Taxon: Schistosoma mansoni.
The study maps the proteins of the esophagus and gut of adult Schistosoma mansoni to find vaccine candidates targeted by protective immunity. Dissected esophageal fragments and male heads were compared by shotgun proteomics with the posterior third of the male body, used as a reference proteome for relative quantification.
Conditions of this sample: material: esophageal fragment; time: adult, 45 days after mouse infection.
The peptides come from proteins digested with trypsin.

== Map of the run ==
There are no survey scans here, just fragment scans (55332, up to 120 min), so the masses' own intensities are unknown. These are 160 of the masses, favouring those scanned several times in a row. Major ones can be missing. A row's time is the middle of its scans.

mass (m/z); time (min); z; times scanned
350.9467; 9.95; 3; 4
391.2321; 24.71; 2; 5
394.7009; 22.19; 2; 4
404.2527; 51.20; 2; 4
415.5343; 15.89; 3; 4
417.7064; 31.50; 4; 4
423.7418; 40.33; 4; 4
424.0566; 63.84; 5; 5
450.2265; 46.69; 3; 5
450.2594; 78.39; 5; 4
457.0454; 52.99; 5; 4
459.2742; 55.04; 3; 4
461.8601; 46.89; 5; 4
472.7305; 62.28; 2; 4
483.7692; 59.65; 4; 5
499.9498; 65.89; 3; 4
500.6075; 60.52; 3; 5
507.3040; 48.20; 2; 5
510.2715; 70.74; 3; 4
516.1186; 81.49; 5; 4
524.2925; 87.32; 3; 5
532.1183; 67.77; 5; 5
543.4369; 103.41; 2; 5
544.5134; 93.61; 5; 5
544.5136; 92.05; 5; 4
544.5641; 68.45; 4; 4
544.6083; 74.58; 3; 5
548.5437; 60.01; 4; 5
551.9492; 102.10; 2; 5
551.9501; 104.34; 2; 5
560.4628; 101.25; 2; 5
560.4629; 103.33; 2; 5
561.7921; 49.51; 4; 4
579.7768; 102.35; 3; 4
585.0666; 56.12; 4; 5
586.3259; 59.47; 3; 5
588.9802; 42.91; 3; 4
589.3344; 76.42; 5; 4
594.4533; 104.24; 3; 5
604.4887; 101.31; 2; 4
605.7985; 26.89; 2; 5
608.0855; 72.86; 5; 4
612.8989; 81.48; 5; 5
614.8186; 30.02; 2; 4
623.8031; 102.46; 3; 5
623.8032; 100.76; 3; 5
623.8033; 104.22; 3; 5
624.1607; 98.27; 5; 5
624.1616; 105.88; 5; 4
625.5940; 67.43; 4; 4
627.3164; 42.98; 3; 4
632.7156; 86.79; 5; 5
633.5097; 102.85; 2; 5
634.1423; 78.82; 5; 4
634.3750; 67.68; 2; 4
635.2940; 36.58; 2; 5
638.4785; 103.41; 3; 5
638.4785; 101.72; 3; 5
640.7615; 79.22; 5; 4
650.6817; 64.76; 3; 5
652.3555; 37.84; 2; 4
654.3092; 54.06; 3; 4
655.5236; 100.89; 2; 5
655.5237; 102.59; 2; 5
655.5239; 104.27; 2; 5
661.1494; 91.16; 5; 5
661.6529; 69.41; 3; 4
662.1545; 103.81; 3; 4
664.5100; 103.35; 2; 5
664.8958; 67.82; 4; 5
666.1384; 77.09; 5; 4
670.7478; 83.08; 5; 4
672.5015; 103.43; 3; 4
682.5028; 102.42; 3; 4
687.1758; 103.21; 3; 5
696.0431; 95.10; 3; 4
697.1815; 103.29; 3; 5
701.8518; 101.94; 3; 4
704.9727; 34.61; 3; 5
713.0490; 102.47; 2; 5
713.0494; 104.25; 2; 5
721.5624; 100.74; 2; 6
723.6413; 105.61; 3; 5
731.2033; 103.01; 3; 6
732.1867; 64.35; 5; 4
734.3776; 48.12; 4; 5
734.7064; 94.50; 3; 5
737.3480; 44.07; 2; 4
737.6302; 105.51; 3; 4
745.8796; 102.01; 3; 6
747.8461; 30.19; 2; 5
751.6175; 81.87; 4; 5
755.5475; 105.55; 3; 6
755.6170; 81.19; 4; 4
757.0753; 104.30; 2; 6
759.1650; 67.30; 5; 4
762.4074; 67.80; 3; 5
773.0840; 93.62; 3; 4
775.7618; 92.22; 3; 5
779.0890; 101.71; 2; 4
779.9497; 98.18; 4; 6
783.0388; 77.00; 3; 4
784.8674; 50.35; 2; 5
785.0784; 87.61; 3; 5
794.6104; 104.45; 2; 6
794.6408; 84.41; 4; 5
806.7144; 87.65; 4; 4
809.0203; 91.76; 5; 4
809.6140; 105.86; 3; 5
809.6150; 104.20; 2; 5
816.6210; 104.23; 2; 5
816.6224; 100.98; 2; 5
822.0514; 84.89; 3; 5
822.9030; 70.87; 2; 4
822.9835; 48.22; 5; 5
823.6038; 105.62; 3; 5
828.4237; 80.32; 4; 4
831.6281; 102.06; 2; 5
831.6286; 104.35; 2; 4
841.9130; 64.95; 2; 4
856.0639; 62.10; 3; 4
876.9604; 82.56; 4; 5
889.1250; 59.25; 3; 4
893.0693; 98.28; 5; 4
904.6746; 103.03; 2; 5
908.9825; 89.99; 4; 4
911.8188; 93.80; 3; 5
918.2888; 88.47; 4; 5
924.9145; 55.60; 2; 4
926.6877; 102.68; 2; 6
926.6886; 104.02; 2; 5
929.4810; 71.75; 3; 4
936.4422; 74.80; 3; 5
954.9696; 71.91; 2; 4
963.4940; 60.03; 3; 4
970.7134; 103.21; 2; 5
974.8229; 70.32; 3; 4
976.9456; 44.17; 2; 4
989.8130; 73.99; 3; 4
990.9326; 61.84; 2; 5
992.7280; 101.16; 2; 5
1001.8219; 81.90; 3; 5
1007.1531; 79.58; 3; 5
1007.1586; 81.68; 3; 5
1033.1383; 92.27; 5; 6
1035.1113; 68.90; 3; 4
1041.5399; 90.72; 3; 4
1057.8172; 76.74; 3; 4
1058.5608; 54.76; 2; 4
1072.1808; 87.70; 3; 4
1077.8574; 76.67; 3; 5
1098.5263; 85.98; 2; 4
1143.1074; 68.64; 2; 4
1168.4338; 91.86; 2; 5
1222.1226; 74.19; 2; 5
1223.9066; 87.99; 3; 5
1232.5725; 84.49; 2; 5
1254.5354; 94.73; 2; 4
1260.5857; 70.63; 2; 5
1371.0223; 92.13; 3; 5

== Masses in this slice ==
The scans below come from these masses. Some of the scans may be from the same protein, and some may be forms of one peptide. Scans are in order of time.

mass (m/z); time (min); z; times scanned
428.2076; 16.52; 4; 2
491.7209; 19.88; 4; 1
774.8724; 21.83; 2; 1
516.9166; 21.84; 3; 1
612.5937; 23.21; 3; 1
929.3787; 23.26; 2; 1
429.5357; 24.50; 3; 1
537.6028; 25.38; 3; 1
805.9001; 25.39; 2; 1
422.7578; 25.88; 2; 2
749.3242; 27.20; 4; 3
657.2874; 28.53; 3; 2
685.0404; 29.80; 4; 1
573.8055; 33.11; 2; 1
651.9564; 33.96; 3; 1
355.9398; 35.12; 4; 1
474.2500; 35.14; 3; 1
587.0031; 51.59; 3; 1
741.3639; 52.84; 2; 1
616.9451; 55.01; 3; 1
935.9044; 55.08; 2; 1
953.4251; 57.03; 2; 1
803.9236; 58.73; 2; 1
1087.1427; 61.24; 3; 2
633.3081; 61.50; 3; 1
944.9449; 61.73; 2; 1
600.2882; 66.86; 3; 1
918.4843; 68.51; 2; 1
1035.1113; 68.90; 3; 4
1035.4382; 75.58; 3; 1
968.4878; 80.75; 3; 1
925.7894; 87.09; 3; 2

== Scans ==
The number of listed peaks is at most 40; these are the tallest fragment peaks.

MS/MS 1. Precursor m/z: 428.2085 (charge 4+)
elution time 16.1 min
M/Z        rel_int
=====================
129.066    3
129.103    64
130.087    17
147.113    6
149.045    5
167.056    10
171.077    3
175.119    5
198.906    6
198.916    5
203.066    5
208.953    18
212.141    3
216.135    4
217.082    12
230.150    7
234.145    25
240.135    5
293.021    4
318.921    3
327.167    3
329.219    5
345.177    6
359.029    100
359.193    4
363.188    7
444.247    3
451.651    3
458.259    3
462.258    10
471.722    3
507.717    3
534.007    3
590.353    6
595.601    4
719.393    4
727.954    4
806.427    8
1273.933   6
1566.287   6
Interpreted peaks: 129.103 [y1-H2O+]; 130.087 [y1-NH3+]; 147.113 [y1+]; 212.141 [b2-H2O+]; 216.135 [y2-H2O+]; 230.150 [b2+]; 234.145 [y2+]; 345.177 [y3-H2O+]; 359.193 [b3+]; 363.188 [y3+]; 444.247 [y4-H2O+]; 458.259 [b4+]; 462.258 [y4+]; 590.353 [y5+]; 719.393 [y6+]; 806.427 [y7+]
Plausible peptides: {"TKEVSDDESEKVESK": "firm, 99%"}

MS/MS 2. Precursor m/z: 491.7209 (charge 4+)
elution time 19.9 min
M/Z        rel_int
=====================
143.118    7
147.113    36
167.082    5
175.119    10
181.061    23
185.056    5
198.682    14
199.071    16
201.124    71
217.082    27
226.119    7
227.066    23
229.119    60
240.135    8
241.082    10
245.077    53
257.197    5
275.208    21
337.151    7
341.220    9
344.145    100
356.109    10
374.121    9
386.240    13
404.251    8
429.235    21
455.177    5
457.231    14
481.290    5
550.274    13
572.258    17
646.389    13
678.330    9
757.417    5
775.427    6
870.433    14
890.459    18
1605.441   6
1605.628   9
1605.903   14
Interpreted peaks: 147.113 [y1+]; 201.124 [a2+]; 217.082 [int. ED-CO]; 227.066 [int. ED-H2O]; 229.119 [b2+]; 245.077 [int. ED]; 257.197 [y2-H2O+]; 275.208 [y2+]; 344.145 [b3+]; 356.109 [int. EDE-H2O]; 374.121 [int. EDE]; 386.240 [y3-H2O+]; 404.251 [y3+]; 429.235 [a4+]; 457.231 [b4+]; 572.258 [b5+]; 646.389 [y5+]; 757.417 [y6-H2O+]; 775.427 [y6+]; 890.459 [y7+]
Plausible peptides: {"VEDLDEDEEDENKEKK": "firm, 99%"}

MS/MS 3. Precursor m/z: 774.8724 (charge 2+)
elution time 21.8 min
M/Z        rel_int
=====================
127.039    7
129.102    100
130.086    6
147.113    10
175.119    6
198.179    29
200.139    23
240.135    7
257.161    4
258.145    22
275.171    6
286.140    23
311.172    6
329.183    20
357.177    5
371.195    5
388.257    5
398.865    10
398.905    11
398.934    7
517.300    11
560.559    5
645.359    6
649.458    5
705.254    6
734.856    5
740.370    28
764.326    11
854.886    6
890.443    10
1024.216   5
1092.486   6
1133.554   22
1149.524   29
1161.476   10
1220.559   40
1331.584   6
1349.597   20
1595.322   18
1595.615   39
Interpreted peaks: 129.102 [y1-H2O+]; 130.086 [y1-NH3+]; 147.113 [y1+]; 200.139 [b2+]; 257.161 [y2-H2O+]; 258.145 [y2-NH3+]; 275.171 [y2+]; 311.172 [b3-H2O+]; 329.183 [b3+]; 371.195 [int. QEL]; 388.257 [y3+]; 517.300 [y4+]; 645.359 [y5+]; 890.443 [y7+]; 1092.486 [y9+]; 1149.524 [y10+]; 1161.476 [b11+]; 1220.559 [y11+]; 1331.584 [y12-H2O+]; 1349.597 [y12+]
Plausible peptides: {"AKEAGSDNMQELQK": "firm, 99%"}

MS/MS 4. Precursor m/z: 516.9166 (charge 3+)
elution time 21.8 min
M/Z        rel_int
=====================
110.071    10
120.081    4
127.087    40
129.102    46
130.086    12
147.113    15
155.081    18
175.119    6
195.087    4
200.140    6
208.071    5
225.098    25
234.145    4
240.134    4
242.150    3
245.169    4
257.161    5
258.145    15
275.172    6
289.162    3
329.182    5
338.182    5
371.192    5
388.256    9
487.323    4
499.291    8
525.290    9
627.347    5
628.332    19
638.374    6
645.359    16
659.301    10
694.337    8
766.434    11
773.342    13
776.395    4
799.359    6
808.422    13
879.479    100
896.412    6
The same neutral mass as scan 3, in a different charge state and at about the same time. Shared peaks include that scan's b2+, b3+, y1+, y2+, y3+ and y5+.
Interpreted peaks: 129.102 [y1-H2O+]; 130.086 [y1-NH3+]; 147.113 [y1+]; 200.140 [b2+]; 257.161 [y2-H2O+]; 258.145 [y2-NH3+]; 275.172 [y2+]; 329.182 [b3+]; 371.192 [int. QEL]; 388.256 [y3+]; 499.291 [y4-H2O+]; 627.347 [y5-H2O+]; 628.332 [y5-NH3+]; 645.359 [y5+]; 659.301 [b7+]; 773.342 [b8+]; 776.395 [y6+]
Plausible peptides: {"AKEAGSDNMQELQK": "firm, 99%"}

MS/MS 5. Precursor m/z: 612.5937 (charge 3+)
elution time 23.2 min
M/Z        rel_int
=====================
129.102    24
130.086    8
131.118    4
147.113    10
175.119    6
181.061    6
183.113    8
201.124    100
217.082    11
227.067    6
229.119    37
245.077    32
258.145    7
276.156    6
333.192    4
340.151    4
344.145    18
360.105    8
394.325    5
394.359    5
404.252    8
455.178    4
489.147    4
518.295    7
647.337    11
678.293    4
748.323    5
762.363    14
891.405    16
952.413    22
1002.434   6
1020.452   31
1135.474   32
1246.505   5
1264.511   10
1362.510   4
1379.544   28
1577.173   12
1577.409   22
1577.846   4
Against scan 2, this peptide measures about 128.10 Da lighter. Shared peaks include scan 2's b2+, b3+ and y1+. Moved by the same mass: that scan's y3+ to 276.156 (y2+ here), y5+ to 518.295 (y4+ here), y6+ to 647.337 (y5+ here), y7+ to 762.363 (y6+ here).
Interpreted peaks: 129.102 [y1-H2O+]; 130.086 [y1-NH3+]; 147.113 [y1+]; 201.124 [a2+]; 217.082 [int. ED-CO]; 227.067 [int. ED-H2O]; 229.119 [b2+]; 245.077 [int. ED]; 258.145 [y2-H2O+]; 276.156 [y2+]; 344.145 [b3+]; 360.105 [int. DED]; 404.252 [y3+]; 489.147 [int. DEDE]; 518.295 [y4+]; 647.337 [y5+]; 762.363 [y6+]; 891.405 [y7+]; 1002.434 [y8-H2O+]; 1020.452 [y8+]; 1135.474 [y9+]; 1246.505 [y10-H2O+]; 1264.511 [y10+]; 1362.510 [y11-NH3+]; 1379.544 [y11+]
Plausible peptides: {"VEDLDEDEEDENKEK": "firm, 99%"}

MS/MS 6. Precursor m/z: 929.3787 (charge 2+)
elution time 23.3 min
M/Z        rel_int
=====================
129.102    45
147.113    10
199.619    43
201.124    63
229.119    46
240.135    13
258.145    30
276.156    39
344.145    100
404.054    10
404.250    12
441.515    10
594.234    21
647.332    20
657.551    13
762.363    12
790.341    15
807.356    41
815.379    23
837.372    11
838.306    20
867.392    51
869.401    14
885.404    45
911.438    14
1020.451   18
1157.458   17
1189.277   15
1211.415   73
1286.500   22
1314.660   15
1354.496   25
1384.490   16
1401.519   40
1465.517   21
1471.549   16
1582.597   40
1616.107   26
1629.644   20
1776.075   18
Relative to scan 5, this peptide measures about 21.98 Da heavier. Shared peaks include scan 5's b2+, b3+, y1+, y2+, y3+, y5+, y6+ and y8+. Moved by the same mass: scan 5's y9+ to 1157.458, y10+ to 1286.500, y11+ to 1401.519.
Interpreted peaks: 129.102 [y1-H2O+]; 147.113 [y1+]; 201.124 [a2+]; 229.119 [b2+]; 258.145 [y2-H2O+]; 276.156 [y2+]; 344.145 [b3+]; 404.250 [y3+]; 647.332 [y5+]; 762.363 [y6+]; 838.306 [b7+]; 1020.451 [y8+]; 1157.458 [y9+]; 1211.415 [b10+]; 1286.500 [y10+]; 1384.490 [y11-NH3+]; 1401.519 [y11+]; 1582.597 [b13+]; 1629.644 [y13+]
Plausible peptides: {"VEDLDEDEEDENKEK with a sodium ion in place of a proton (+21.982 Da) (unlocalised)": "good, 90%"}

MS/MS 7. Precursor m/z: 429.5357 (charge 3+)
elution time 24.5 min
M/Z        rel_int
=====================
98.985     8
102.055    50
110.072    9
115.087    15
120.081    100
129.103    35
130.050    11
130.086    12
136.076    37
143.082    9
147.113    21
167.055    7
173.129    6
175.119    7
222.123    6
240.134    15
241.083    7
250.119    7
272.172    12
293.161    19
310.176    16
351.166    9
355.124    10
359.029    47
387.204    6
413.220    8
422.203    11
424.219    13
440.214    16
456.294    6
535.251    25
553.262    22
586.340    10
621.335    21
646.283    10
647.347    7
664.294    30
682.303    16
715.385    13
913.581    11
Interpreted peaks: 102.055 [a1+]; 120.081 [F immonium]; 129.103 [y1-H2O+]; 130.086 [y1-NH3+]; 136.076 [Y immonium]; 147.113 [y1+]; 240.134 [b2-H2O+]; 310.176 [y2+]; 424.219 [y3+]; 440.214 [b4-H2O+]; 535.251 [y4-H2O+]; 553.262 [y4+]; 664.294 [y5-H2O+]; 682.303 [y5+]
Plausible peptides: {"EKAEFEENYK": "firm, 99%"}

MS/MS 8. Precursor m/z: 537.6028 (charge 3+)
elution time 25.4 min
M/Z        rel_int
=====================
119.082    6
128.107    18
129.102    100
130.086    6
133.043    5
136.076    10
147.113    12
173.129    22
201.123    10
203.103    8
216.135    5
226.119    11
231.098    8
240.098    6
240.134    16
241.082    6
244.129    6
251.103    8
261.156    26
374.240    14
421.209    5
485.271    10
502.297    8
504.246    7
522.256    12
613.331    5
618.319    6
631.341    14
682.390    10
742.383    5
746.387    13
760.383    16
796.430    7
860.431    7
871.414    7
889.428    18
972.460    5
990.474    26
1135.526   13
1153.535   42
Interpreted peaks: 129.102 [y1-H2O+]; 130.086 [y1-NH3+]; 136.076 [Y immonium]; 147.113 [y1+]; 173.129 [a2+]; 201.123 [b2+]; 203.103 [int. TE-CO]; 231.098 [int. TE]; 244.129 [y2-NH3+]; 261.156 [y2+]; 374.240 [y3+]; 421.209 [int. EKY]; 485.271 [y4-NH3+]; 502.297 [y4+]; 522.256 [int. TEKY]; 613.331 [y5-H2O+]; 631.341 [y5+]; 760.383 [y6+]; 871.414 [y7-H2O+]; 889.428 [y7+]; 972.460 [y8-H2O+]; 990.474 [y8+]; 1135.526 [y9-H2O+]; 1153.535 [y9+]
Plausible peptides: {"VTEKYTEEEQLNK": "firm, 99%"}

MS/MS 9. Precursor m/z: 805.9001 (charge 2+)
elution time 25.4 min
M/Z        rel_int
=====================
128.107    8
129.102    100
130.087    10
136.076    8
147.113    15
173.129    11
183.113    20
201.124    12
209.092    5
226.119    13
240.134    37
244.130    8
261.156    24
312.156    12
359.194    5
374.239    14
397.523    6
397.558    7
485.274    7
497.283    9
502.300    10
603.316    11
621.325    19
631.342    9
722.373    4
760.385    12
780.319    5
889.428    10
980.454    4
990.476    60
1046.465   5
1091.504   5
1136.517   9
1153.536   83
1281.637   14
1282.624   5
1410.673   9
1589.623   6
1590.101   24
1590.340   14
The same neutral mass as scan 8, at another charge and at about the same time. Recurring here: that scan's y2+, y3+, y4+, y5+, y6+, y7+, y8+ and y9+.
Interpreted peaks: 129.102 [y1-H2O+]; 130.087 [y1-NH3+]; 136.076 [Y immonium]; 147.113 [y1+]; 173.129 [a2+]; 183.113 [b2-H2O+]; 201.124 [b2+]; 244.130 [y2-NH3+]; 261.156 [y2+]; 312.156 [b3-H2O+]; 359.194 [int. TEK]; 374.239 [y3+]; 485.274 [y4-NH3+]; 502.300 [y4+]; 603.316 [b5-H2O+]; 621.325 [b5+]; 631.342 [y5+]; 722.373 [b6+]; 760.385 [y6+]; 889.428 [y7+]; 980.454 [b8+]; 990.476 [y8+]; 1136.517 [y9-NH3+]; 1153.536 [y9+]; 1281.637 [y10+]; 1410.673 [y11+]
Plausible peptides: {"VTEKYTEEEQLNK": "firm, 99%"}

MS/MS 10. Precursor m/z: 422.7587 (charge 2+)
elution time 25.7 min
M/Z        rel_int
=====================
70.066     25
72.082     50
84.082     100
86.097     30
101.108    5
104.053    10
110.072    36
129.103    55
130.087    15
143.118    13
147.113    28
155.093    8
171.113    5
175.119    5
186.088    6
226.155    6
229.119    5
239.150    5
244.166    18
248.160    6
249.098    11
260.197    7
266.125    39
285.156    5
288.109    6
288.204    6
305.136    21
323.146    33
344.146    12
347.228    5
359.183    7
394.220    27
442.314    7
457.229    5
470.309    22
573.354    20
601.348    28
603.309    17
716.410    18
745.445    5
Interpreted peaks: 72.082 [V immonium]; 84.082 [K-NH3 immonium]; 86.097 [L/I immonium]; 101.108 [a1+]; 129.103 [y1-H2O+]; 130.087 [y1-NH3+]; 147.113 [y1+]; 260.197 [y2+]; 344.146 [int. DVE]; 457.229 [int. DVEL]; 716.410 [y6+]
Plausible peptides: {"KDVELLK": "tentative, 45%", "DEVKILK": "speculative, 25%", "VAEVVVTK": "speculative, 10%"}
The fragments do not clearly separate these candidates.

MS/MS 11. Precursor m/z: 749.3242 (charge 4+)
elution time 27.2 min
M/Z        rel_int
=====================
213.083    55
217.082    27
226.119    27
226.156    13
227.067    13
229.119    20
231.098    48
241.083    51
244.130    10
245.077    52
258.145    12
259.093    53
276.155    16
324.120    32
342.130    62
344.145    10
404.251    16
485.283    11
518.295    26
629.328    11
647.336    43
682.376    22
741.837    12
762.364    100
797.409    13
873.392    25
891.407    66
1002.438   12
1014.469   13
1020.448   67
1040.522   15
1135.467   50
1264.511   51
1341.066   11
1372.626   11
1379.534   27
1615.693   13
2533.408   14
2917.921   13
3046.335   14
Relative to scan 5, this peptide measures about 1158.51 Da heavier. The peaks in common include that scan's y4+, y5+, y6+, y7+, y8+, y9+, y10+ and y11+.
Interpreted peaks: 217.082 [int. ES]; 226.156 [int. KP]; 227.067 [int. ED-H2O]; 229.119 [int. VE]; 231.098 [b2+]; 241.083 [int. EE-H2O]; 244.130 [int. DK]; 245.077 [int. ED]; 258.145 [y2-H2O+]; 259.093 [int. EE]; 276.155 [y2+]; 342.130 [b3-H2O+]; 344.145 [int. VED]; 404.251 [y3+]; 518.295 [y4+]; 629.328 [y5-H2O+]; 647.336 [y5+]; 682.376 [int. PKVEDL]; 762.364 [y6+]; 873.392 [y7-H2O+]; 891.407 [y7+]; 1002.438 [y8-H2O+]; 1020.448 [y8+]; 1135.467 [y9+]; 1264.511 [y10+]; 1379.534 [y11+]
Plausible peptides: {"ETEESDDKPKVEDLDEDEEDENKEK": "good, 90%"}

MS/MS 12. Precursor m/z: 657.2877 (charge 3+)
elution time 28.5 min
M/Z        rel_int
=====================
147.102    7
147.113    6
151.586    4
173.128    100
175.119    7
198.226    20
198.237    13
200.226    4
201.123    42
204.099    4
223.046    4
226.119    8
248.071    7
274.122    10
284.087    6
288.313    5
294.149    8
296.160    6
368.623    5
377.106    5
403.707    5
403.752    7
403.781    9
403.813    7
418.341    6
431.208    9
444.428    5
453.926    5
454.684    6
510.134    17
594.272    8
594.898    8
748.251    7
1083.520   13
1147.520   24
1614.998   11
Interpreted peaks: 147.113 [y1+]; 173.128 [a2+]; 201.123 [b2+]; 226.119 [int. PQ]; 248.071 [int. C[Carbamidomethyl]S]; 274.122 [int. LC[Carbamidomethyl]]; 294.149 [y2+]; 431.208 [y3+]; 510.134 [int. C[Carbamidomethyl]SM[Oxidation]D]; 594.272 [y4+]; 1083.520 [y9-CH4SO+]; 1147.520 [y9+]
Plausible peptides: {"TVLC[Carbamidomethyl]SM[Oxidation]DPQQAEYHM[Oxidation]K": "good, 90%"}

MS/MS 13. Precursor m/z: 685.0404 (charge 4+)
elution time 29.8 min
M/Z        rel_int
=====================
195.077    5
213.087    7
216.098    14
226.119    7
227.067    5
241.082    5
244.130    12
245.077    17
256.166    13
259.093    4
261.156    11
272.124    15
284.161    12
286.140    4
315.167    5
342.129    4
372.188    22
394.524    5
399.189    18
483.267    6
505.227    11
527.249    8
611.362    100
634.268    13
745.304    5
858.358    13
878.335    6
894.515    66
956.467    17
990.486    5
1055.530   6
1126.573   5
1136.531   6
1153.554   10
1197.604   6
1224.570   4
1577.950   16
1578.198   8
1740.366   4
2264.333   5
Against scan 11, this peptide measures about 257.14 Da lighter. Moved by the same mass: that scan's y4+ to 261.156 (y2+ here), y6+ to 505.227 (y4+ here), y7+ to 634.268 (y5+ here), y9+ to 878.335 (y7+ here).
Interpreted peaks: 213.087 [b2-H2O+]; 244.130 [y2-NH3+]; 261.156 [y2+]; 342.129 [b3-H2O+]; 372.188 [y3-H2O+]; 505.227 [y4+]; 634.268 [y5+]; 745.304 [y6-H2O+]; 878.335 [y7+]
Plausible peptides: {"ETEESDDKPKVEDLDEDEEDENK": "tentative, 60%"}

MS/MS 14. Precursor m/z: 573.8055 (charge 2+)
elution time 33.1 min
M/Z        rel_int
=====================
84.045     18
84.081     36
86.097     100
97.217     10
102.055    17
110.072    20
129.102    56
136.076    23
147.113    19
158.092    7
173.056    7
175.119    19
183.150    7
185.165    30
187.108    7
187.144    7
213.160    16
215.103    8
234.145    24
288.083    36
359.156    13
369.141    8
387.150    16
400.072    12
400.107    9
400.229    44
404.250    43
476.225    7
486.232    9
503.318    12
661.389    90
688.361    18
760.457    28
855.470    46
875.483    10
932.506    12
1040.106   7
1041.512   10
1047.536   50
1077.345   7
Interpreted peaks: 84.081 [K-NH3 immonium]; 86.097 [L/I immonium]; 129.102 [y1-H2O+]; 147.113 [y1+]; 173.056 [int. N[Deamidated]G]; 187.108 [a2+]; 215.103 [b2+]; 234.145 [y2+]; 288.083 [int. N[Deamidated]GD]; 359.156 [a4+]; 369.141 [b4-H2O+]; 387.150 [b4+]; 404.250 [y4+]; 503.318 [y5+]; 661.389 [y7+]; 760.457 [y8+]; 875.483 [y9+]; 932.506 [y10+]; 1047.536 [y11+]
Plausible peptides: {"VN[Deamidated]GDVGTVGISK": "firm, 99%"}

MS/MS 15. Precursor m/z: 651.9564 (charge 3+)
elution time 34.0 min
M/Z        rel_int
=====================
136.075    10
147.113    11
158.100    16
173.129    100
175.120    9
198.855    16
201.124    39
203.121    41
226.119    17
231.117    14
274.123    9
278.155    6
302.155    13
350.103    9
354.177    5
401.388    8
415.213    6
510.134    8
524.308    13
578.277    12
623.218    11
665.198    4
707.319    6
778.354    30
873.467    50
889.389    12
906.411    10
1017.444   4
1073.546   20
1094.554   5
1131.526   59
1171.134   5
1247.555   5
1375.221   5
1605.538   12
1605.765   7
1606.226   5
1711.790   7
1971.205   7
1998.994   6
Against scan 12, the neutral mass is about 15.99 Da lighter. Recurring here: that scan's b2+ and y1+. Shifted by that mass: scan 12's y2+ to 278.155, y3+ to 415.213, y4+ to 578.277, y9+ to 1131.526.
Interpreted peaks: 136.075 [Y immonium]; 147.113 [y1+]; 173.129 [a2+]; 201.124 [b2+]; 226.119 [int. PQ]; 274.123 [int. LC[Carbamidomethyl]]; 278.155 [y2+]; 350.103 [int. SM[Oxidation]D]; 354.177 [int. PQQ]; 415.213 [y3+]; 510.134 [int. C[Carbamidomethyl]SM[Oxidation]D]; 578.277 [y4+]; 707.319 [y5+]; 778.354 [y6+]; 889.389 [y7-NH3+]; 906.411 [y7+]; 1017.444 [y8-NH3+]; 1131.526 [y9+]
Plausible peptides: {"TVLC[Carbamidomethyl]SM[Oxidation]DPQQAEYHMK": "firm, 99%"}

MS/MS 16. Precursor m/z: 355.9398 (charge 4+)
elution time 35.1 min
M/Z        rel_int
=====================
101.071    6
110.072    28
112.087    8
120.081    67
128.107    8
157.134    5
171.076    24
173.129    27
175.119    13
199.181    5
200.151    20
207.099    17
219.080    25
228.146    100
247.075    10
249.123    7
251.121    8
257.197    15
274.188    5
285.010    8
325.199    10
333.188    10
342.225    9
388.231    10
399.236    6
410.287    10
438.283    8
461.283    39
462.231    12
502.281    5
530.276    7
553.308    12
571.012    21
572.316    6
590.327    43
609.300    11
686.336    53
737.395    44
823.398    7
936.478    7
Interpreted peaks: 112.087 [R-NH3 immonium]; 120.081 [F immonium]; 200.151 [a2+]; 219.080 [int. DM-CO]; 228.146 [b2+]; 247.075 [int. DM]; 325.199 [b3+]; 410.287 [a4+]; 438.283 [b4+]; 461.283 [y4+]; 553.308 [b5+]; 572.316 [y5-H2O+]; 590.327 [y5+]; 737.395 [y6+]
Plausible peptides: {"RAPIDMFEGTRK": "firm, 99%"}

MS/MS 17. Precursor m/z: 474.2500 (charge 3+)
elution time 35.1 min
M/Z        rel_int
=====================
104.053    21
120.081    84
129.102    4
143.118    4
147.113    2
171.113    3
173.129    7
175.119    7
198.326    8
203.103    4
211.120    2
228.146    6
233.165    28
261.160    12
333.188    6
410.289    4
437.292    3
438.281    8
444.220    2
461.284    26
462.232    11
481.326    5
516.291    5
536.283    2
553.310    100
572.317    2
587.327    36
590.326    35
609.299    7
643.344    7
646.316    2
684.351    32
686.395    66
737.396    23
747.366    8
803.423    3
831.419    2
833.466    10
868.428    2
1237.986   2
The same neutral mass as scan 16, in a different charge state and at about the same time. Shared peaks include that scan's b2+, b4+, b5+, y4+, y5+ and y6+.
Interpreted peaks: 104.053 [M immonium]; 120.081 [F immonium]; 129.102 [y1-H2O+]; 147.113 [y1+]; 211.120 [b2-NH3+]; 228.146 [b2+]; 410.289 [a4+]; 438.281 [b4+]; 444.220 [int. EGTR]; 461.284 [y4+]; 536.283 [b5-NH3+]; 553.310 [b5+]; 572.317 [y5-H2O+]; 590.326 [y5+]; 684.351 [b6+]; 737.396 [y6+]; 803.423 [a7+]; 831.419 [b7+]; 868.428 [y7+]
Plausible peptides: {"RAPIDMFEGTRK": "firm, 99%"}
Probable second peptide in the scan: LFVAQNVR, charge 2, m/z 473.78; its peaks: 175.119 [y1+]; 261.160 [b2+]; 516.291 [y4+]; 587.327 [y5+]; 686.395 [y6+]; 833.466 [y7+]

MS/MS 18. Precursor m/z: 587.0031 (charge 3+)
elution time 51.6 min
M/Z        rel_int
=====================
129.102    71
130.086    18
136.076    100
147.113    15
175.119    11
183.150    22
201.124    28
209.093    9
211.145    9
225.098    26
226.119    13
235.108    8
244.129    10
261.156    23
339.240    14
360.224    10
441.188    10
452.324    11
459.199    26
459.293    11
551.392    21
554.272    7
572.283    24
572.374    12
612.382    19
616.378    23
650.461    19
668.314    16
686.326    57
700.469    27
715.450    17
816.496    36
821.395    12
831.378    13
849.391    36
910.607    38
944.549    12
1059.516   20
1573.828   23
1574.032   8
Interpreted peaks: 129.102 [y1-H2O+]; 130.086 [y1-NH3+]; 136.076 [Y immonium]; 147.113 [y1+]; 183.150 [int. PI-CO]; 211.145 [int. PI]; 225.098 [b2+]; 235.108 [int. SF]; 244.129 [y2-NH3+]; 261.156 [y2+]; 339.240 [int. PIK]; 360.224 [y3+]; 441.188 [b4-H2O+]; 452.324 [int. PIKL]; 459.199 [b4+]; 459.293 [y4+]; 551.392 [int. PIKLV]; 554.272 [b5-H2O+]; 572.283 [b5+]; 572.374 [y5+]; 650.461 [int. PIKLVV]; 668.314 [b6-H2O+]; 686.326 [b6+]; 700.469 [y6+]; 821.395 [a7+]; 831.378 [b7-H2O+]; 849.391 [b7+]; 910.607 [y8+]; 1059.516 [b9+]
Plausible peptides: {"HSSFINYPIKLVVNK": "firm, 99%"}
Probable second peptide in the scan: DLQTVNLTLR, charge 2, m/z 586.84; its peaks: 175.119 [y1+]; 616.378 [y5+]; 715.450 [y6+]; 816.496 [y7+]; 944.549 [y8+]

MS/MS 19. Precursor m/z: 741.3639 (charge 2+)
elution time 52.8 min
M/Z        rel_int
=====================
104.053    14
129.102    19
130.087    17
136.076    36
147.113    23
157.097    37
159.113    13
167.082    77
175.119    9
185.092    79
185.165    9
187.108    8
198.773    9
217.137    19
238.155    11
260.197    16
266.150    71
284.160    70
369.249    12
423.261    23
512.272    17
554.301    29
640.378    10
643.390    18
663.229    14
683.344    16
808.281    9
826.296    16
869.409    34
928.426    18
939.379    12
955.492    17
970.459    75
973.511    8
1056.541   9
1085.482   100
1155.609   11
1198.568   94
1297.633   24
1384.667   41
Interpreted peaks: 104.053 [M immonium]; 129.102 [y1-H2O+]; 130.087 [y1-NH3+]; 136.076 [Y immonium]; 147.113 [y1+]; 157.097 [a2+]; 159.113 [int. SV-CO]; 167.082 [b2-H2O+]; 185.092 [b2+]; 187.108 [int. SV]; 260.197 [y2+]; 266.150 [b3-H2O+]; 284.160 [b3+]; 423.261 [y3+]; 512.272 [b5+]; 554.301 [y4+]; 683.344 [y5+]; 869.409 [y7+]; 928.426 [b9+]; 970.459 [y8+]; 1085.482 [y9+]; 1198.568 [y10+]; 1297.633 [y11+]; 1384.667 [y12+]
Plausible peptides: {"PSVLDTGEEMYIK": "firm, 99%"}

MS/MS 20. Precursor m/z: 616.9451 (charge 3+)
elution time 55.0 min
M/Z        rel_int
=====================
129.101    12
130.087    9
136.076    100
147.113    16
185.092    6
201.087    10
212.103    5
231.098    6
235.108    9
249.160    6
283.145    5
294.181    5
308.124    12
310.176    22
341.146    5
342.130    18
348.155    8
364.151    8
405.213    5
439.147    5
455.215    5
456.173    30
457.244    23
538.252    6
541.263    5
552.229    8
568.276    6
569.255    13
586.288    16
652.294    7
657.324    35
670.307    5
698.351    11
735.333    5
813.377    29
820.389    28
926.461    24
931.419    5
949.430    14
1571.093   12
Interpreted peaks: 129.101 [y1-H2O+]; 130.087 [y1-NH3+]; 136.076 [Y immonium]; 147.113 [y1+]; 201.087 [int. AE]; 212.103 [b2+]; 231.098 [int. TE]; 235.108 [int. YA]; 310.176 [y2+]; 341.146 [b3+]; 342.130 [int. PED]; 348.155 [int. AEF]; 364.151 [int. EYA]; 439.147 [b4-NH3+]; 455.215 [int. PEDI]; 456.173 [b4+]; 457.244 [y3+]; 541.263 [a5+]; 552.229 [b5-NH3+]; 568.276 [y4-H2O+]; 569.255 [b5+]; 586.288 [y4+]; 652.294 [b6-H2O+]; 657.324 [y5+]; 670.307 [b6+]; 820.389 [y6+]; 931.419 [y7-H2O+]; 949.430 [y7+]
Plausible peptides: {"NPEDITTEEYAEFYK": "firm, 99%"}

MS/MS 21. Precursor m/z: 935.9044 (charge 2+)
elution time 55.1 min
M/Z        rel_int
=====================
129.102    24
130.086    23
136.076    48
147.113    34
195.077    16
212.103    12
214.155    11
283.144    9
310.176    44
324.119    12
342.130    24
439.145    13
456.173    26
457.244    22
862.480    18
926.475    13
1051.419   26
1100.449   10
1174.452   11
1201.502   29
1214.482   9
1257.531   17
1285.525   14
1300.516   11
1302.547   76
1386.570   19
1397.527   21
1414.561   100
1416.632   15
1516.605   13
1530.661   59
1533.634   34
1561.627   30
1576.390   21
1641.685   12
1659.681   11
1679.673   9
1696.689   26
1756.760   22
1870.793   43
Relative to scan 20, this peptide measures about 21.98 Da heavier. The peaks in common include that scan's b2+, b4+, y1+, y2+ and y3+.
Interpreted peaks: 129.102 [y1-H2O+]; 130.086 [y1-NH3+]; 136.076 [Y immonium]; 147.113 [y1+]; 195.077 [b2-NH3+]; 212.103 [b2+]; 310.176 [y2+]; 324.119 [b3-NH3+]; 342.130 [int. PED]; 439.145 [b4-NH3+]; 456.173 [b4+]; 457.244 [y3+]; 1051.419 [b9+]; 1100.449 [y8+]; 1201.502 [y9+]; 1214.482 [b10+]; 1257.531 [a11+]; 1285.525 [b11+]; 1302.547 [y10+]; 1386.570 [a12+]; 1397.527 [b12-NH3+]; 1414.561 [b12+]; 1530.661 [y12+]; 1533.634 [a13+]; 1561.627 [b13+]; 1641.685 [y13-H2O+]; 1756.760 [y14+]; 1870.793 [prec+]
Plausible peptides: {"NPEDITTEEYAEFYK with a sodium ion in place of a proton (+21.982 Da); the site is not settled": "good, 90%"}

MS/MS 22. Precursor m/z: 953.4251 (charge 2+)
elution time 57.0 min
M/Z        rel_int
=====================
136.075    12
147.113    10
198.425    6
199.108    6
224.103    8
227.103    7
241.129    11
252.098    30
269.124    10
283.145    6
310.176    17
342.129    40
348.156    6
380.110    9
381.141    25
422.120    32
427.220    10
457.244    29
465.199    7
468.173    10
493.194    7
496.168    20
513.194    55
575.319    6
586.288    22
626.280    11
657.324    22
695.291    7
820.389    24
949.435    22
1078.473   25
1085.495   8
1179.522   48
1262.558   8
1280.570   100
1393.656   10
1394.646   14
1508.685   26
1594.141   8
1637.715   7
Interpreted peaks: 136.075 [Y immonium]; 147.113 [y1+]; 199.108 [int. PE-CO]; 227.103 [int. PE]; 241.129 [a2+]; 252.098 [b2-NH3+]; 269.124 [b2+]; 310.176 [y2+]; 342.129 [int. PED]; 348.156 [int. AEF]; 381.141 [b3-NH3+]; 457.244 [y3+]; 493.194 [int. EEYA]; 496.168 [b4-NH3+]; 513.194 [b4+]; 586.288 [y4+]; 626.280 [b5+]; 657.324 [y5+]; 820.389 [y6+]; 949.435 [y7+]; 1078.473 [y8+]; 1179.522 [y9+]; 1262.558 [y10-H2O+]; 1280.570 [y10+]; 1393.656 [y11+]; 1508.685 [y12+]; 1637.715 [y13+]
Plausible peptides: {"[Carbamidomethyl]-NPEDITTEEYAEFYK": "speculative, 35%"}

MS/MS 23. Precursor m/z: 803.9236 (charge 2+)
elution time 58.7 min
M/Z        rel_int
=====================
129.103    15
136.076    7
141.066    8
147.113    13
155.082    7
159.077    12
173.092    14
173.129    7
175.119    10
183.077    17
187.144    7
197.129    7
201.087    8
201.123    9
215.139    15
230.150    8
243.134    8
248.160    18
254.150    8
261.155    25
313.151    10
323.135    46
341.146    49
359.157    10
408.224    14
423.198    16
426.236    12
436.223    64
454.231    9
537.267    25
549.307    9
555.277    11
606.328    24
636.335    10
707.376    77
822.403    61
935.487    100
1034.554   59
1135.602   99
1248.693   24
Interpreted peaks: 129.103 [y1-H2O+]; 141.066 [int. GT-H2O]; 147.113 [y1+]; 159.077 [int. GT]; 173.092 [a2+]; 173.129 [int. TV-CO]; 183.077 [b2-H2O+]; 187.144 [int. TL-CO]; 197.129 [int. TL-H2O]; 201.087 [b2+]; 201.123 [int. TV]; 215.139 [int. TL]; 230.150 [y2-H2O+]; 248.160 [y2+]; 341.146 [b4-H2O+]; 359.157 [b4+]; 436.223 [y4+]; 454.231 [b5-H2O+]; 549.307 [y5+]; 555.277 [b6-H2O+]; 606.328 [y6+]; 707.376 [y7+]; 822.403 [y8+]; 935.487 [y9+]; 1034.554 [y10+]; 1135.602 [y11+]; 1248.693 [y12+]
Plausible peptides: {"EAGTLTVLDTGIGMTK": "firm, 99%"}

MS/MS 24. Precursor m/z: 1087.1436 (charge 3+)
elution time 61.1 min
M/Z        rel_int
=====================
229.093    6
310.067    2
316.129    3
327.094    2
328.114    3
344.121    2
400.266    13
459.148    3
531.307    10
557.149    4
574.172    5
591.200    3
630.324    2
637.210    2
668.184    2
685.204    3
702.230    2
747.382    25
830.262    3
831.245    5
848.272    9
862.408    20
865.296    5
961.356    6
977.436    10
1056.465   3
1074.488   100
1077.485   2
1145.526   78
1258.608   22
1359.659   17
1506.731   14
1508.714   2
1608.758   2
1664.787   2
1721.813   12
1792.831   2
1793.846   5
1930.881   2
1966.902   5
Interpreted peaks: 229.093 [b2+]; 316.129 [a3+]; 327.094 [b3-NH3+]; 328.114 [int. PDD]; 344.121 [b3+]; 400.266 [y3+]; 459.148 [b4+]; 531.307 [y4+]; 557.149 [b5-NH3+]; 574.172 [b5+]; 685.204 [b6-NH3+]; 702.230 [b6+]; 747.382 [y6+]; 848.272 [b7-NH3+]; 862.408 [y7+]; 865.296 [b7+]; 961.356 [b8-NH3+]; 977.436 [y8+]; 1074.488 [y9+]; 1145.526 [y10+]; 1258.608 [y11+]; 1359.659 [y12+]; 1506.731 [y13+]; 1664.787 [y15+]; 1721.813 [y16+]; 1966.902 [y19+]
Plausible peptides: {"NNDDDQYIWESSAGGTFTIAPDDSEMPKR": "firm, 99%"}

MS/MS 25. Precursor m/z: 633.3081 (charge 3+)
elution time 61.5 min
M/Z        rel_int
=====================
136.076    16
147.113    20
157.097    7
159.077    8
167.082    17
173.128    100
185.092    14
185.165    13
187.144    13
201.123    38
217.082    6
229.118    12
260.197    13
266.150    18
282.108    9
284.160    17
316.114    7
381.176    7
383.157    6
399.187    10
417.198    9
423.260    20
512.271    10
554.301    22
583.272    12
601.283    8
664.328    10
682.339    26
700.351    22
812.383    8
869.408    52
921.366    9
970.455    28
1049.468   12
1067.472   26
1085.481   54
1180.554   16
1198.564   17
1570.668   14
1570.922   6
Relative to scan 19, this peptide measures about 416.19 Da heavier. Shared peaks include that scan's y1+, y2+, y3+, y4+, y7+, y8+, y9+ and y10+. Moved by the same mass: that scan's b2+ to 601.283 (b6+ here), b3+ to 700.351 (b7+ here).
Interpreted peaks: 136.076 [Y immonium]; 147.113 [y1+]; 157.097 [int. PS-CO]; 159.077 [int. TG]; 167.082 [int. PS-H2O]; 173.128 [a2+]; 185.092 [int. PS]; 201.123 [b2+]; 217.082 [int. TD]; 229.118 [int. LD]; 260.197 [y2+]; 284.160 [b3-H2O+]; 316.114 [int. GEE]; 399.187 [b4-H2O+]; 417.198 [b4+]; 423.260 [y3+]; 512.271 [int. PSVLD]; 554.301 [y4+]; 583.272 [b6-H2O+]; 601.283 [b6+]; 682.339 [b7-H2O+]; 700.351 [b7+]; 812.383 [y6+]; 869.408 [y7+]; 970.455 [y8+]; 1067.472 [y9-H2O+]; 1085.481 [y9+]; 1180.554 [y10-H2O+]; 1198.564 [y10+]
Plausible peptides: {"SLTDPSVLDTGEEMYIK": "firm, 99%"}

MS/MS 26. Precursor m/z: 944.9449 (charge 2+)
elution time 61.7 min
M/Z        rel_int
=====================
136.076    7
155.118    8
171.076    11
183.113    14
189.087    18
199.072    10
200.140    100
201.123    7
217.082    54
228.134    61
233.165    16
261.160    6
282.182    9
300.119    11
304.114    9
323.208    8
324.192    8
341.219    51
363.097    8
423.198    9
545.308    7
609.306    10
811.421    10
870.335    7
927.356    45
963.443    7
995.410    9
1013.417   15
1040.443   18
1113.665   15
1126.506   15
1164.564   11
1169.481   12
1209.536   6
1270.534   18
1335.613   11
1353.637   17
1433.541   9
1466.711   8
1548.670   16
Interpreted peaks: 136.076 [Y immonium]; 171.076 [int. TS-H2O]; 183.113 [int. LS-H2O]; 189.087 [int. TS]; 200.140 [a2+]; 201.123 [int. LS]; 217.082 [y2-H2O+]; 228.134 [b2+]; 233.165 [int. FL-CO]; 261.160 [int. FL]; 304.114 [y3-H2O+]; 323.208 [b3-H2O+]; 324.192 [b3-NH3+]; 341.219 [b3+]; 811.421 [y7+]; 963.443 [b8+]; 1335.613 [b11-H2O+]; 1353.637 [b11+]; 1466.711 [b12+]; 1548.670 [y13+]
Plausible peptides: {"NLLSEENYDKFLTSES": "good, 90%"}

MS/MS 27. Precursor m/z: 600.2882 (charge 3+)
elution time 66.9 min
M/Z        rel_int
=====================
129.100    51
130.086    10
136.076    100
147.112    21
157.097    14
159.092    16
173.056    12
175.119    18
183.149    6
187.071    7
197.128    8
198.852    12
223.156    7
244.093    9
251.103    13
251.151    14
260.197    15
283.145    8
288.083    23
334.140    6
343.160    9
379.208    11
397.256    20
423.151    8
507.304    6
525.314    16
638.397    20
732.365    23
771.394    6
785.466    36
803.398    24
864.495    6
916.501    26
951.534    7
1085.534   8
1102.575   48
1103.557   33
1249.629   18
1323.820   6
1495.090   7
Interpreted peaks: 129.100 [a2+]; 130.086 [y1-NH3+]; 136.076 [Y immonium]; 147.112 [y1+]; 157.097 [b2+]; 173.056 [int. GD]; 187.071 [int. GE]; 223.156 [int. HL-CO]; 251.151 [int. HL]; 260.197 [y2+]; 288.083 [int. GDD]; 334.140 [int. FGE]; 379.208 [int. IQH]; 397.256 [y3+]; 507.304 [y4-H2O+]; 525.314 [y4+]; 638.397 [y5+]; 785.466 [y6+]; 916.501 [y7+]; 1085.534 [y9-NH3+]; 1102.575 [y9+]; 1249.629 [y10+]
Plausible peptides: {"VGDDYFGEMFIQHLK": "firm, 99%"}

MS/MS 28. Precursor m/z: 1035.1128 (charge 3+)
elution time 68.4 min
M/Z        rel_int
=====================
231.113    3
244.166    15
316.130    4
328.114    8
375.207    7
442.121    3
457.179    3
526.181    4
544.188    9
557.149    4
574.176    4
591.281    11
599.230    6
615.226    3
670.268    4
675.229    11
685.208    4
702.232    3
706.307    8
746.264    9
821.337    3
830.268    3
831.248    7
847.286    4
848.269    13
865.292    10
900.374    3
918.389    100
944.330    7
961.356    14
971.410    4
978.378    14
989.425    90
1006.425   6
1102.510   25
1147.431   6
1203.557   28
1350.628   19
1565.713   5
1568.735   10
Against scan 24, this peptide measures about 156.09 Da lighter. The peaks in common include scan 24's b5+, b6+ and b7+. Shifted by that mass: scan 24's y4+ to 375.207 (y3+ here), y6+ to 591.281 (y5+ here), y7+ to 706.307 (y6+ here), y8+ to 821.337 (y7+ here), y9+ to 918.389 (y8+ here).
Interpreted peaks: 244.166 [y2+]; 316.130 [int. WE]; 328.114 [int. PDD]; 375.207 [y3+]; 442.121 [b4-NH3+]; 544.188 [int. PDDSE]; 557.149 [b5-NH3+]; 574.176 [b5+]; 591.281 [y5+]; 675.229 [int. PDDSEM]; 685.208 [b6-NH3+]; 702.232 [b6+]; 706.307 [y6+]; 821.337 [y7+]; 847.286 [b7-H2O+]; 848.269 [b7-NH3+]; 865.292 [b7+]; 900.374 [y8-H2O+]; 918.389 [y8+]; 961.356 [b8-NH3+]; 971.410 [y9-H2O+]; 978.378 [b8+]; 989.425 [y9+]; 1102.510 [y10+]; 1147.431 [b9-NH3+]; 1203.557 [y11+]; 1350.628 [y12+]; 1565.713 [y15+]
Plausible peptides: {"NNDDDQYIWESSAGGTFTIAPDDSEMPK": "firm, 99%"}

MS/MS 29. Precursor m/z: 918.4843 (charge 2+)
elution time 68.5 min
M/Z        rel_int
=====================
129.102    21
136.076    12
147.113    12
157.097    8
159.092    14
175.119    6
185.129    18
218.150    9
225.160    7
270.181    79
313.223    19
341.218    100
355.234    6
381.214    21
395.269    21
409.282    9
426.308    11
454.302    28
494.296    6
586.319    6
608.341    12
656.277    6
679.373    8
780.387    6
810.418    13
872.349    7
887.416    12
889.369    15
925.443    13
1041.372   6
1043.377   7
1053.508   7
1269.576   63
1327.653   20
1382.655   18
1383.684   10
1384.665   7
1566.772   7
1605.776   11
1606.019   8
Interpreted peaks: 129.102 [a2+]; 136.076 [Y immonium]; 147.113 [y1+]; 157.097 [b2+]; 185.129 [int. IA]; 218.150 [y2+]; 270.181 [b3+]; 313.223 [a4+]; 341.218 [b4+]; 381.214 [y3+]; 426.308 [a5+]; 454.302 [b5+]; 494.296 [y4+]; 608.341 [y5+]; 679.373 [y6+]; 810.418 [y7+]; 925.443 [y8+]; 1053.508 [y9+]; 1269.576 [y11+]; 1382.655 [y12+]; 1566.772 [y14+]
Plausible peptides: {"GVIAILSEQDMANIYAK": "firm, 99%"}

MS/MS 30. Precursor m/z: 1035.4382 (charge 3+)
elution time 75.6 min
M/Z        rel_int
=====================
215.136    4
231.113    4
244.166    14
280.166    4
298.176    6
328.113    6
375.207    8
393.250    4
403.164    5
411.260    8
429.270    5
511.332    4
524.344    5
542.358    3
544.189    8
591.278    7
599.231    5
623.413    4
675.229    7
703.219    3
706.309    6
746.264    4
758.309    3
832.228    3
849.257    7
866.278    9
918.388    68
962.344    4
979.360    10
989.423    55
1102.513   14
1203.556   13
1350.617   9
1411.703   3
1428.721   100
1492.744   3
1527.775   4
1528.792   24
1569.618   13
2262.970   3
Against scan 28, the neutral mass is about 0.98 Da heavier. Recurring here: that scan's y3+, y5+, y6+, y8+, y9+, y10+, y11+ and y12+. Moved by the same mass: scan 28's b6+ to 703.219, b7+ to 866.278, b8+ to 979.360.
Interpreted peaks: 244.166 [y2+]; 328.113 [int. PDD]; 375.207 [y3+]; 403.164 [int. WES]; 544.189 [int. PDDSE]; 591.278 [y5+]; 675.229 [int. PDDSEM]; 703.219 [b6+]; 706.309 [y6+]; 849.257 [b7-NH3+]; 866.278 [b7+]; 918.388 [y8+]; 962.344 [b8-NH3+]; 979.360 [b8+]; 989.423 [y9+]; 1102.513 [y10+]; 1203.556 [y11+]; 1350.617 [y12+]
Plausible peptides: {"NN[Deamidated]DDDQYIWESSAGGTFTIAPDDSEMPK": "tentative, 55%", "N[Deamidated]NDDDQYIWESSAGGTFTIAPDDSEMPK": "speculative, 15%", "NNDDDQ[Deamidated]YIWESSAGGTFTIAPDDSEMPK": "speculative, 15%"}
The doubt is over which residue is modified.

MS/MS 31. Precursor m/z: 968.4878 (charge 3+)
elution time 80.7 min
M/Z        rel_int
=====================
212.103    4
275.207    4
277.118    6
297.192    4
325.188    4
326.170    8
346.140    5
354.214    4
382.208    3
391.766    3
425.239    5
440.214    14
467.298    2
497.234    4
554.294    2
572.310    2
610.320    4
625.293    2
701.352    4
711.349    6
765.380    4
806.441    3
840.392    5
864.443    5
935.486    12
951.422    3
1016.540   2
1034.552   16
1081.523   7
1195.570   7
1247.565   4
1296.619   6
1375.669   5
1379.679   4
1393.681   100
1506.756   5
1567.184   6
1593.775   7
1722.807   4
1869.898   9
Interpreted peaks: 212.103 [int. GPG]; 275.207 [y2+]; 277.118 [int. FE]; 297.192 [a4+]; 325.188 [b4+]; 326.170 [int. LDP]; 354.214 [a5+]; 382.208 [b5+]; 425.239 [int. LDPV]; 440.214 [int. PGGLD]; 554.294 [int. PTNLQ]; 572.310 [int. PVEVF]; 610.320 [b7+]; 701.352 [int. PVEVFE]; 711.349 [y5+]; 806.441 [b9+]; 840.392 [y6+]; 935.486 [b10+]; 951.422 [y7-NH3+]; 1016.540 [b11-H2O+]; 1034.552 [b11+]; 1081.523 [y8+]; 1195.570 [y9+]; 1296.619 [y10+]; 1375.669 [y11-H2O+]; 1379.679 [b14-H2O+]; 1393.681 [y11+]; 1506.756 [y12+]; 1593.775 [y13+]; 1722.807 [y14+]; 1869.898 [y15+]
Plausible peptides: {"LGPGGLDPVEVFESLPTNLQEC[Carbamidomethyl]FEKK": "firm, 99%"}

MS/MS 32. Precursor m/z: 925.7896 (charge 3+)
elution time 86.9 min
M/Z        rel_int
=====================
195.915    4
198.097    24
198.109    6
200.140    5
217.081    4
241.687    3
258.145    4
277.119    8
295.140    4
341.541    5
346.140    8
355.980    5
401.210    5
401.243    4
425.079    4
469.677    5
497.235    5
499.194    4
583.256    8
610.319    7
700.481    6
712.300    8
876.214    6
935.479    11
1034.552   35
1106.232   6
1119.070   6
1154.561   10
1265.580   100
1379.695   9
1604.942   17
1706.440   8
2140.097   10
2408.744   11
Against scan 31, this peptide measures about 128.09 Da lighter. Shared peaks include that scan's b7+, b10+ and b11+. Moved by the same mass: scan 31's y5+ to 583.256 (y4+ here), y6+ to 712.300 (y5+ here), y11+ to 1265.580 (y10+ here).
Interpreted peaks: 217.081 [int. ES]; 258.145 [y2-H2O+]; 277.119 [int. FE]; 583.256 [y4+]; 610.319 [b7+]; 712.300 [y5+]; 935.479 [b10+]; 1034.552 [b11+]; 1265.580 [y10+]; 1379.695 [b14-H2O+]
Plausible peptides: {"LGPGGLDPVEVFESLPTNLQEC[Carbamidomethyl]FEK": "good, 90%"}

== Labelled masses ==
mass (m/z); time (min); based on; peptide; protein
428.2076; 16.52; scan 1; TKEVSDDESEKVESK; Putative heat shock protein (A0A3Q0KHG3)
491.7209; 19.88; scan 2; VEDLDEDEEDENKEKK; Putative heat shock protein (A0A3Q0KHG3)
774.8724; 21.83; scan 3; AKEAGSDNMQELQK; Hsp90 chaperone protein kinase-targeting subunit (G4LZY4)
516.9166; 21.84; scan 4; AKEAGSDNMQELQK; Hsp90 chaperone protein kinase-targeting subunit (G4LZY4)
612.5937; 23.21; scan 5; VEDLDEDEEDENKEK; Putative heat shock protein (A0A3Q0KHG3)
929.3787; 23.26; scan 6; VEDLDEDEEDENKEK with a sodium ion in place of a proton (+21.982 Da); the site is not settled; Putative heat shock protein (A0A3Q0KHG3)
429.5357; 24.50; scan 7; EKAEFEENYK; Hsp90 chaperone protein kinase-targeting subunit (G4LZY4)
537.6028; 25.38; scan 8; VTEKYTEEEQLNK; Putative heat shock protein (A0A3Q0KHG3)
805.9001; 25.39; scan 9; VTEKYTEEEQLNK; Putative heat shock protein (A0A3Q0KHG3)
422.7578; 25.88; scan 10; KDVELLK (only a guess); Hsp90 chaperone protein kinase-targeting subunit (G4LZY4), if the peptide is right
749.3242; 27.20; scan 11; ETEESDDKPKVEDLDEDEEDENKEK; Putative heat shock protein (A0A3Q0KHG3)
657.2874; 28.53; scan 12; TVLC[Carbamidomethyl]SM[Oxidation]DPQQAEYHM[Oxidation]K; Hsp90 chaperone protein kinase-targeting subunit (G4LZY4)
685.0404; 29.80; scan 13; ETEESDDKPKVEDLDEDEEDENK (uncertain); Putative heat shock protein (A0A3Q0KHG3), if the peptide is right
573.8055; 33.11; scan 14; VN[Deamidated]GDVGTVGISK; Glycine cleavage system H protein (A0A3Q0KRX6)
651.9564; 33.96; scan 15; TVLC[Carbamidomethyl]SM[Oxidation]DPQQAEYHMK; Hsp90 chaperone protein kinase-targeting subunit (G4LZY4)
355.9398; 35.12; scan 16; RAPIDMFEGTRK; Putative heat shock protein (A0A3Q0KHG3)
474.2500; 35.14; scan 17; RAPIDMFEGTRK; Putative heat shock protein (A0A3Q0KHG3)
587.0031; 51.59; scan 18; HSSFINYPIKLVVNK; Putative heat shock protein (A0A3Q0KHG3)
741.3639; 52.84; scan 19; PSVLDTGEEMYIK; Putative heat shock protein (A0A3Q0KHG3)
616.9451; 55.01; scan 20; NPEDITTEEYAEFYK; Putative heat shock protein (A0A3Q0KHG3)
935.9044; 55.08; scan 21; NPEDITTEEYAEFYK with a sodium ion in place of a proton (+21.982 Da) (unlocalised); Putative heat shock protein (A0A3Q0KHG3)
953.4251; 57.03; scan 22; [Carbamidomethyl]-NPEDITTEEYAEFYK (only a guess); Putative heat shock protein (A0A3Q0KHG3), if the peptide is right
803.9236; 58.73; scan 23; EAGTLTVLDTGIGMTK; Putative heat shock protein (A0A3Q0KHG3)
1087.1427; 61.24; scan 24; NNDDDQYIWESSAGGTFTIAPDDSEMPKR; Putative heat shock protein (A0A3Q0KHG3)
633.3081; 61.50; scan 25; SLTDPSVLDTGEEMYIK; Putative heat shock protein (A0A3Q0KHG3)
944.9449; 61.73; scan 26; NLLSEENYDKFLTSES; Glycine cleavage system H protein (A0A3Q0KRX6)
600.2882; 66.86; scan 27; VGDDYFGEMFIQHLK; Ribokinase (G4VBK5)
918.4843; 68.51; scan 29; GVIAILSEQDMANIYAK; Ribokinase (G4VBK5)
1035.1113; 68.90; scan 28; NNDDDQYIWESSAGGTFTIAPDDSEMPK; Putative heat shock protein (A0A3Q0KHG3)
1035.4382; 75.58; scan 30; NN[Deamidated]DDDQYIWESSAGGTFTIAPDDSEMPK (site uncertain); Putative heat shock protein (A0A3Q0KHG3)
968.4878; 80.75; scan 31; LGPGGLDPVEVFESLPTNLQEC[Carbamidomethyl]FEKK; Hsp90 chaperone protein kinase-targeting subunit (G4LZY4)
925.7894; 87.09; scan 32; LGPGGLDPVEVFESLPTNLQEC[Carbamidomethyl]FEK; Hsp90 chaperone protein kinase-targeting subunit (G4LZY4)

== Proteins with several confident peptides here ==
- Scans 1, 2, 5, 6, 8, 9, 11, 16, 17, 18, 19, 20, 21, 23, 24, 25, 28 and 30: 13 peptides of Putative heat shock protein (A0A3Q0KHG3). These scans cover residues 57-73, 79-94, 148-176, 204-218, 221-261, 266-278, 286-300 and 332-343 of its 718 residues. Scans 13 and 22 may belong here too.
- Scans 3, 4, 7, 12, 15, 31 and 32: 5 peptides of Hsp90 chaperone protein kinase-targeting subunit (G4LZY4). These scans cover residues 48-57, 73-86, 293-318 and 325-340 of its 389 residues. Scan 10 may belong here too.
- Scans 14 and 26: 2 peptides of Glycine cleavage system H protein (A0A3Q0KRX6). These scans cover residues 43-54 and 138-153 of its 153 residues.
- Scans 27 and 29: 2 peptides of Ribokinase (G4VBK5). These scans cover residues 63-77 and 252-268 of its 365 residues.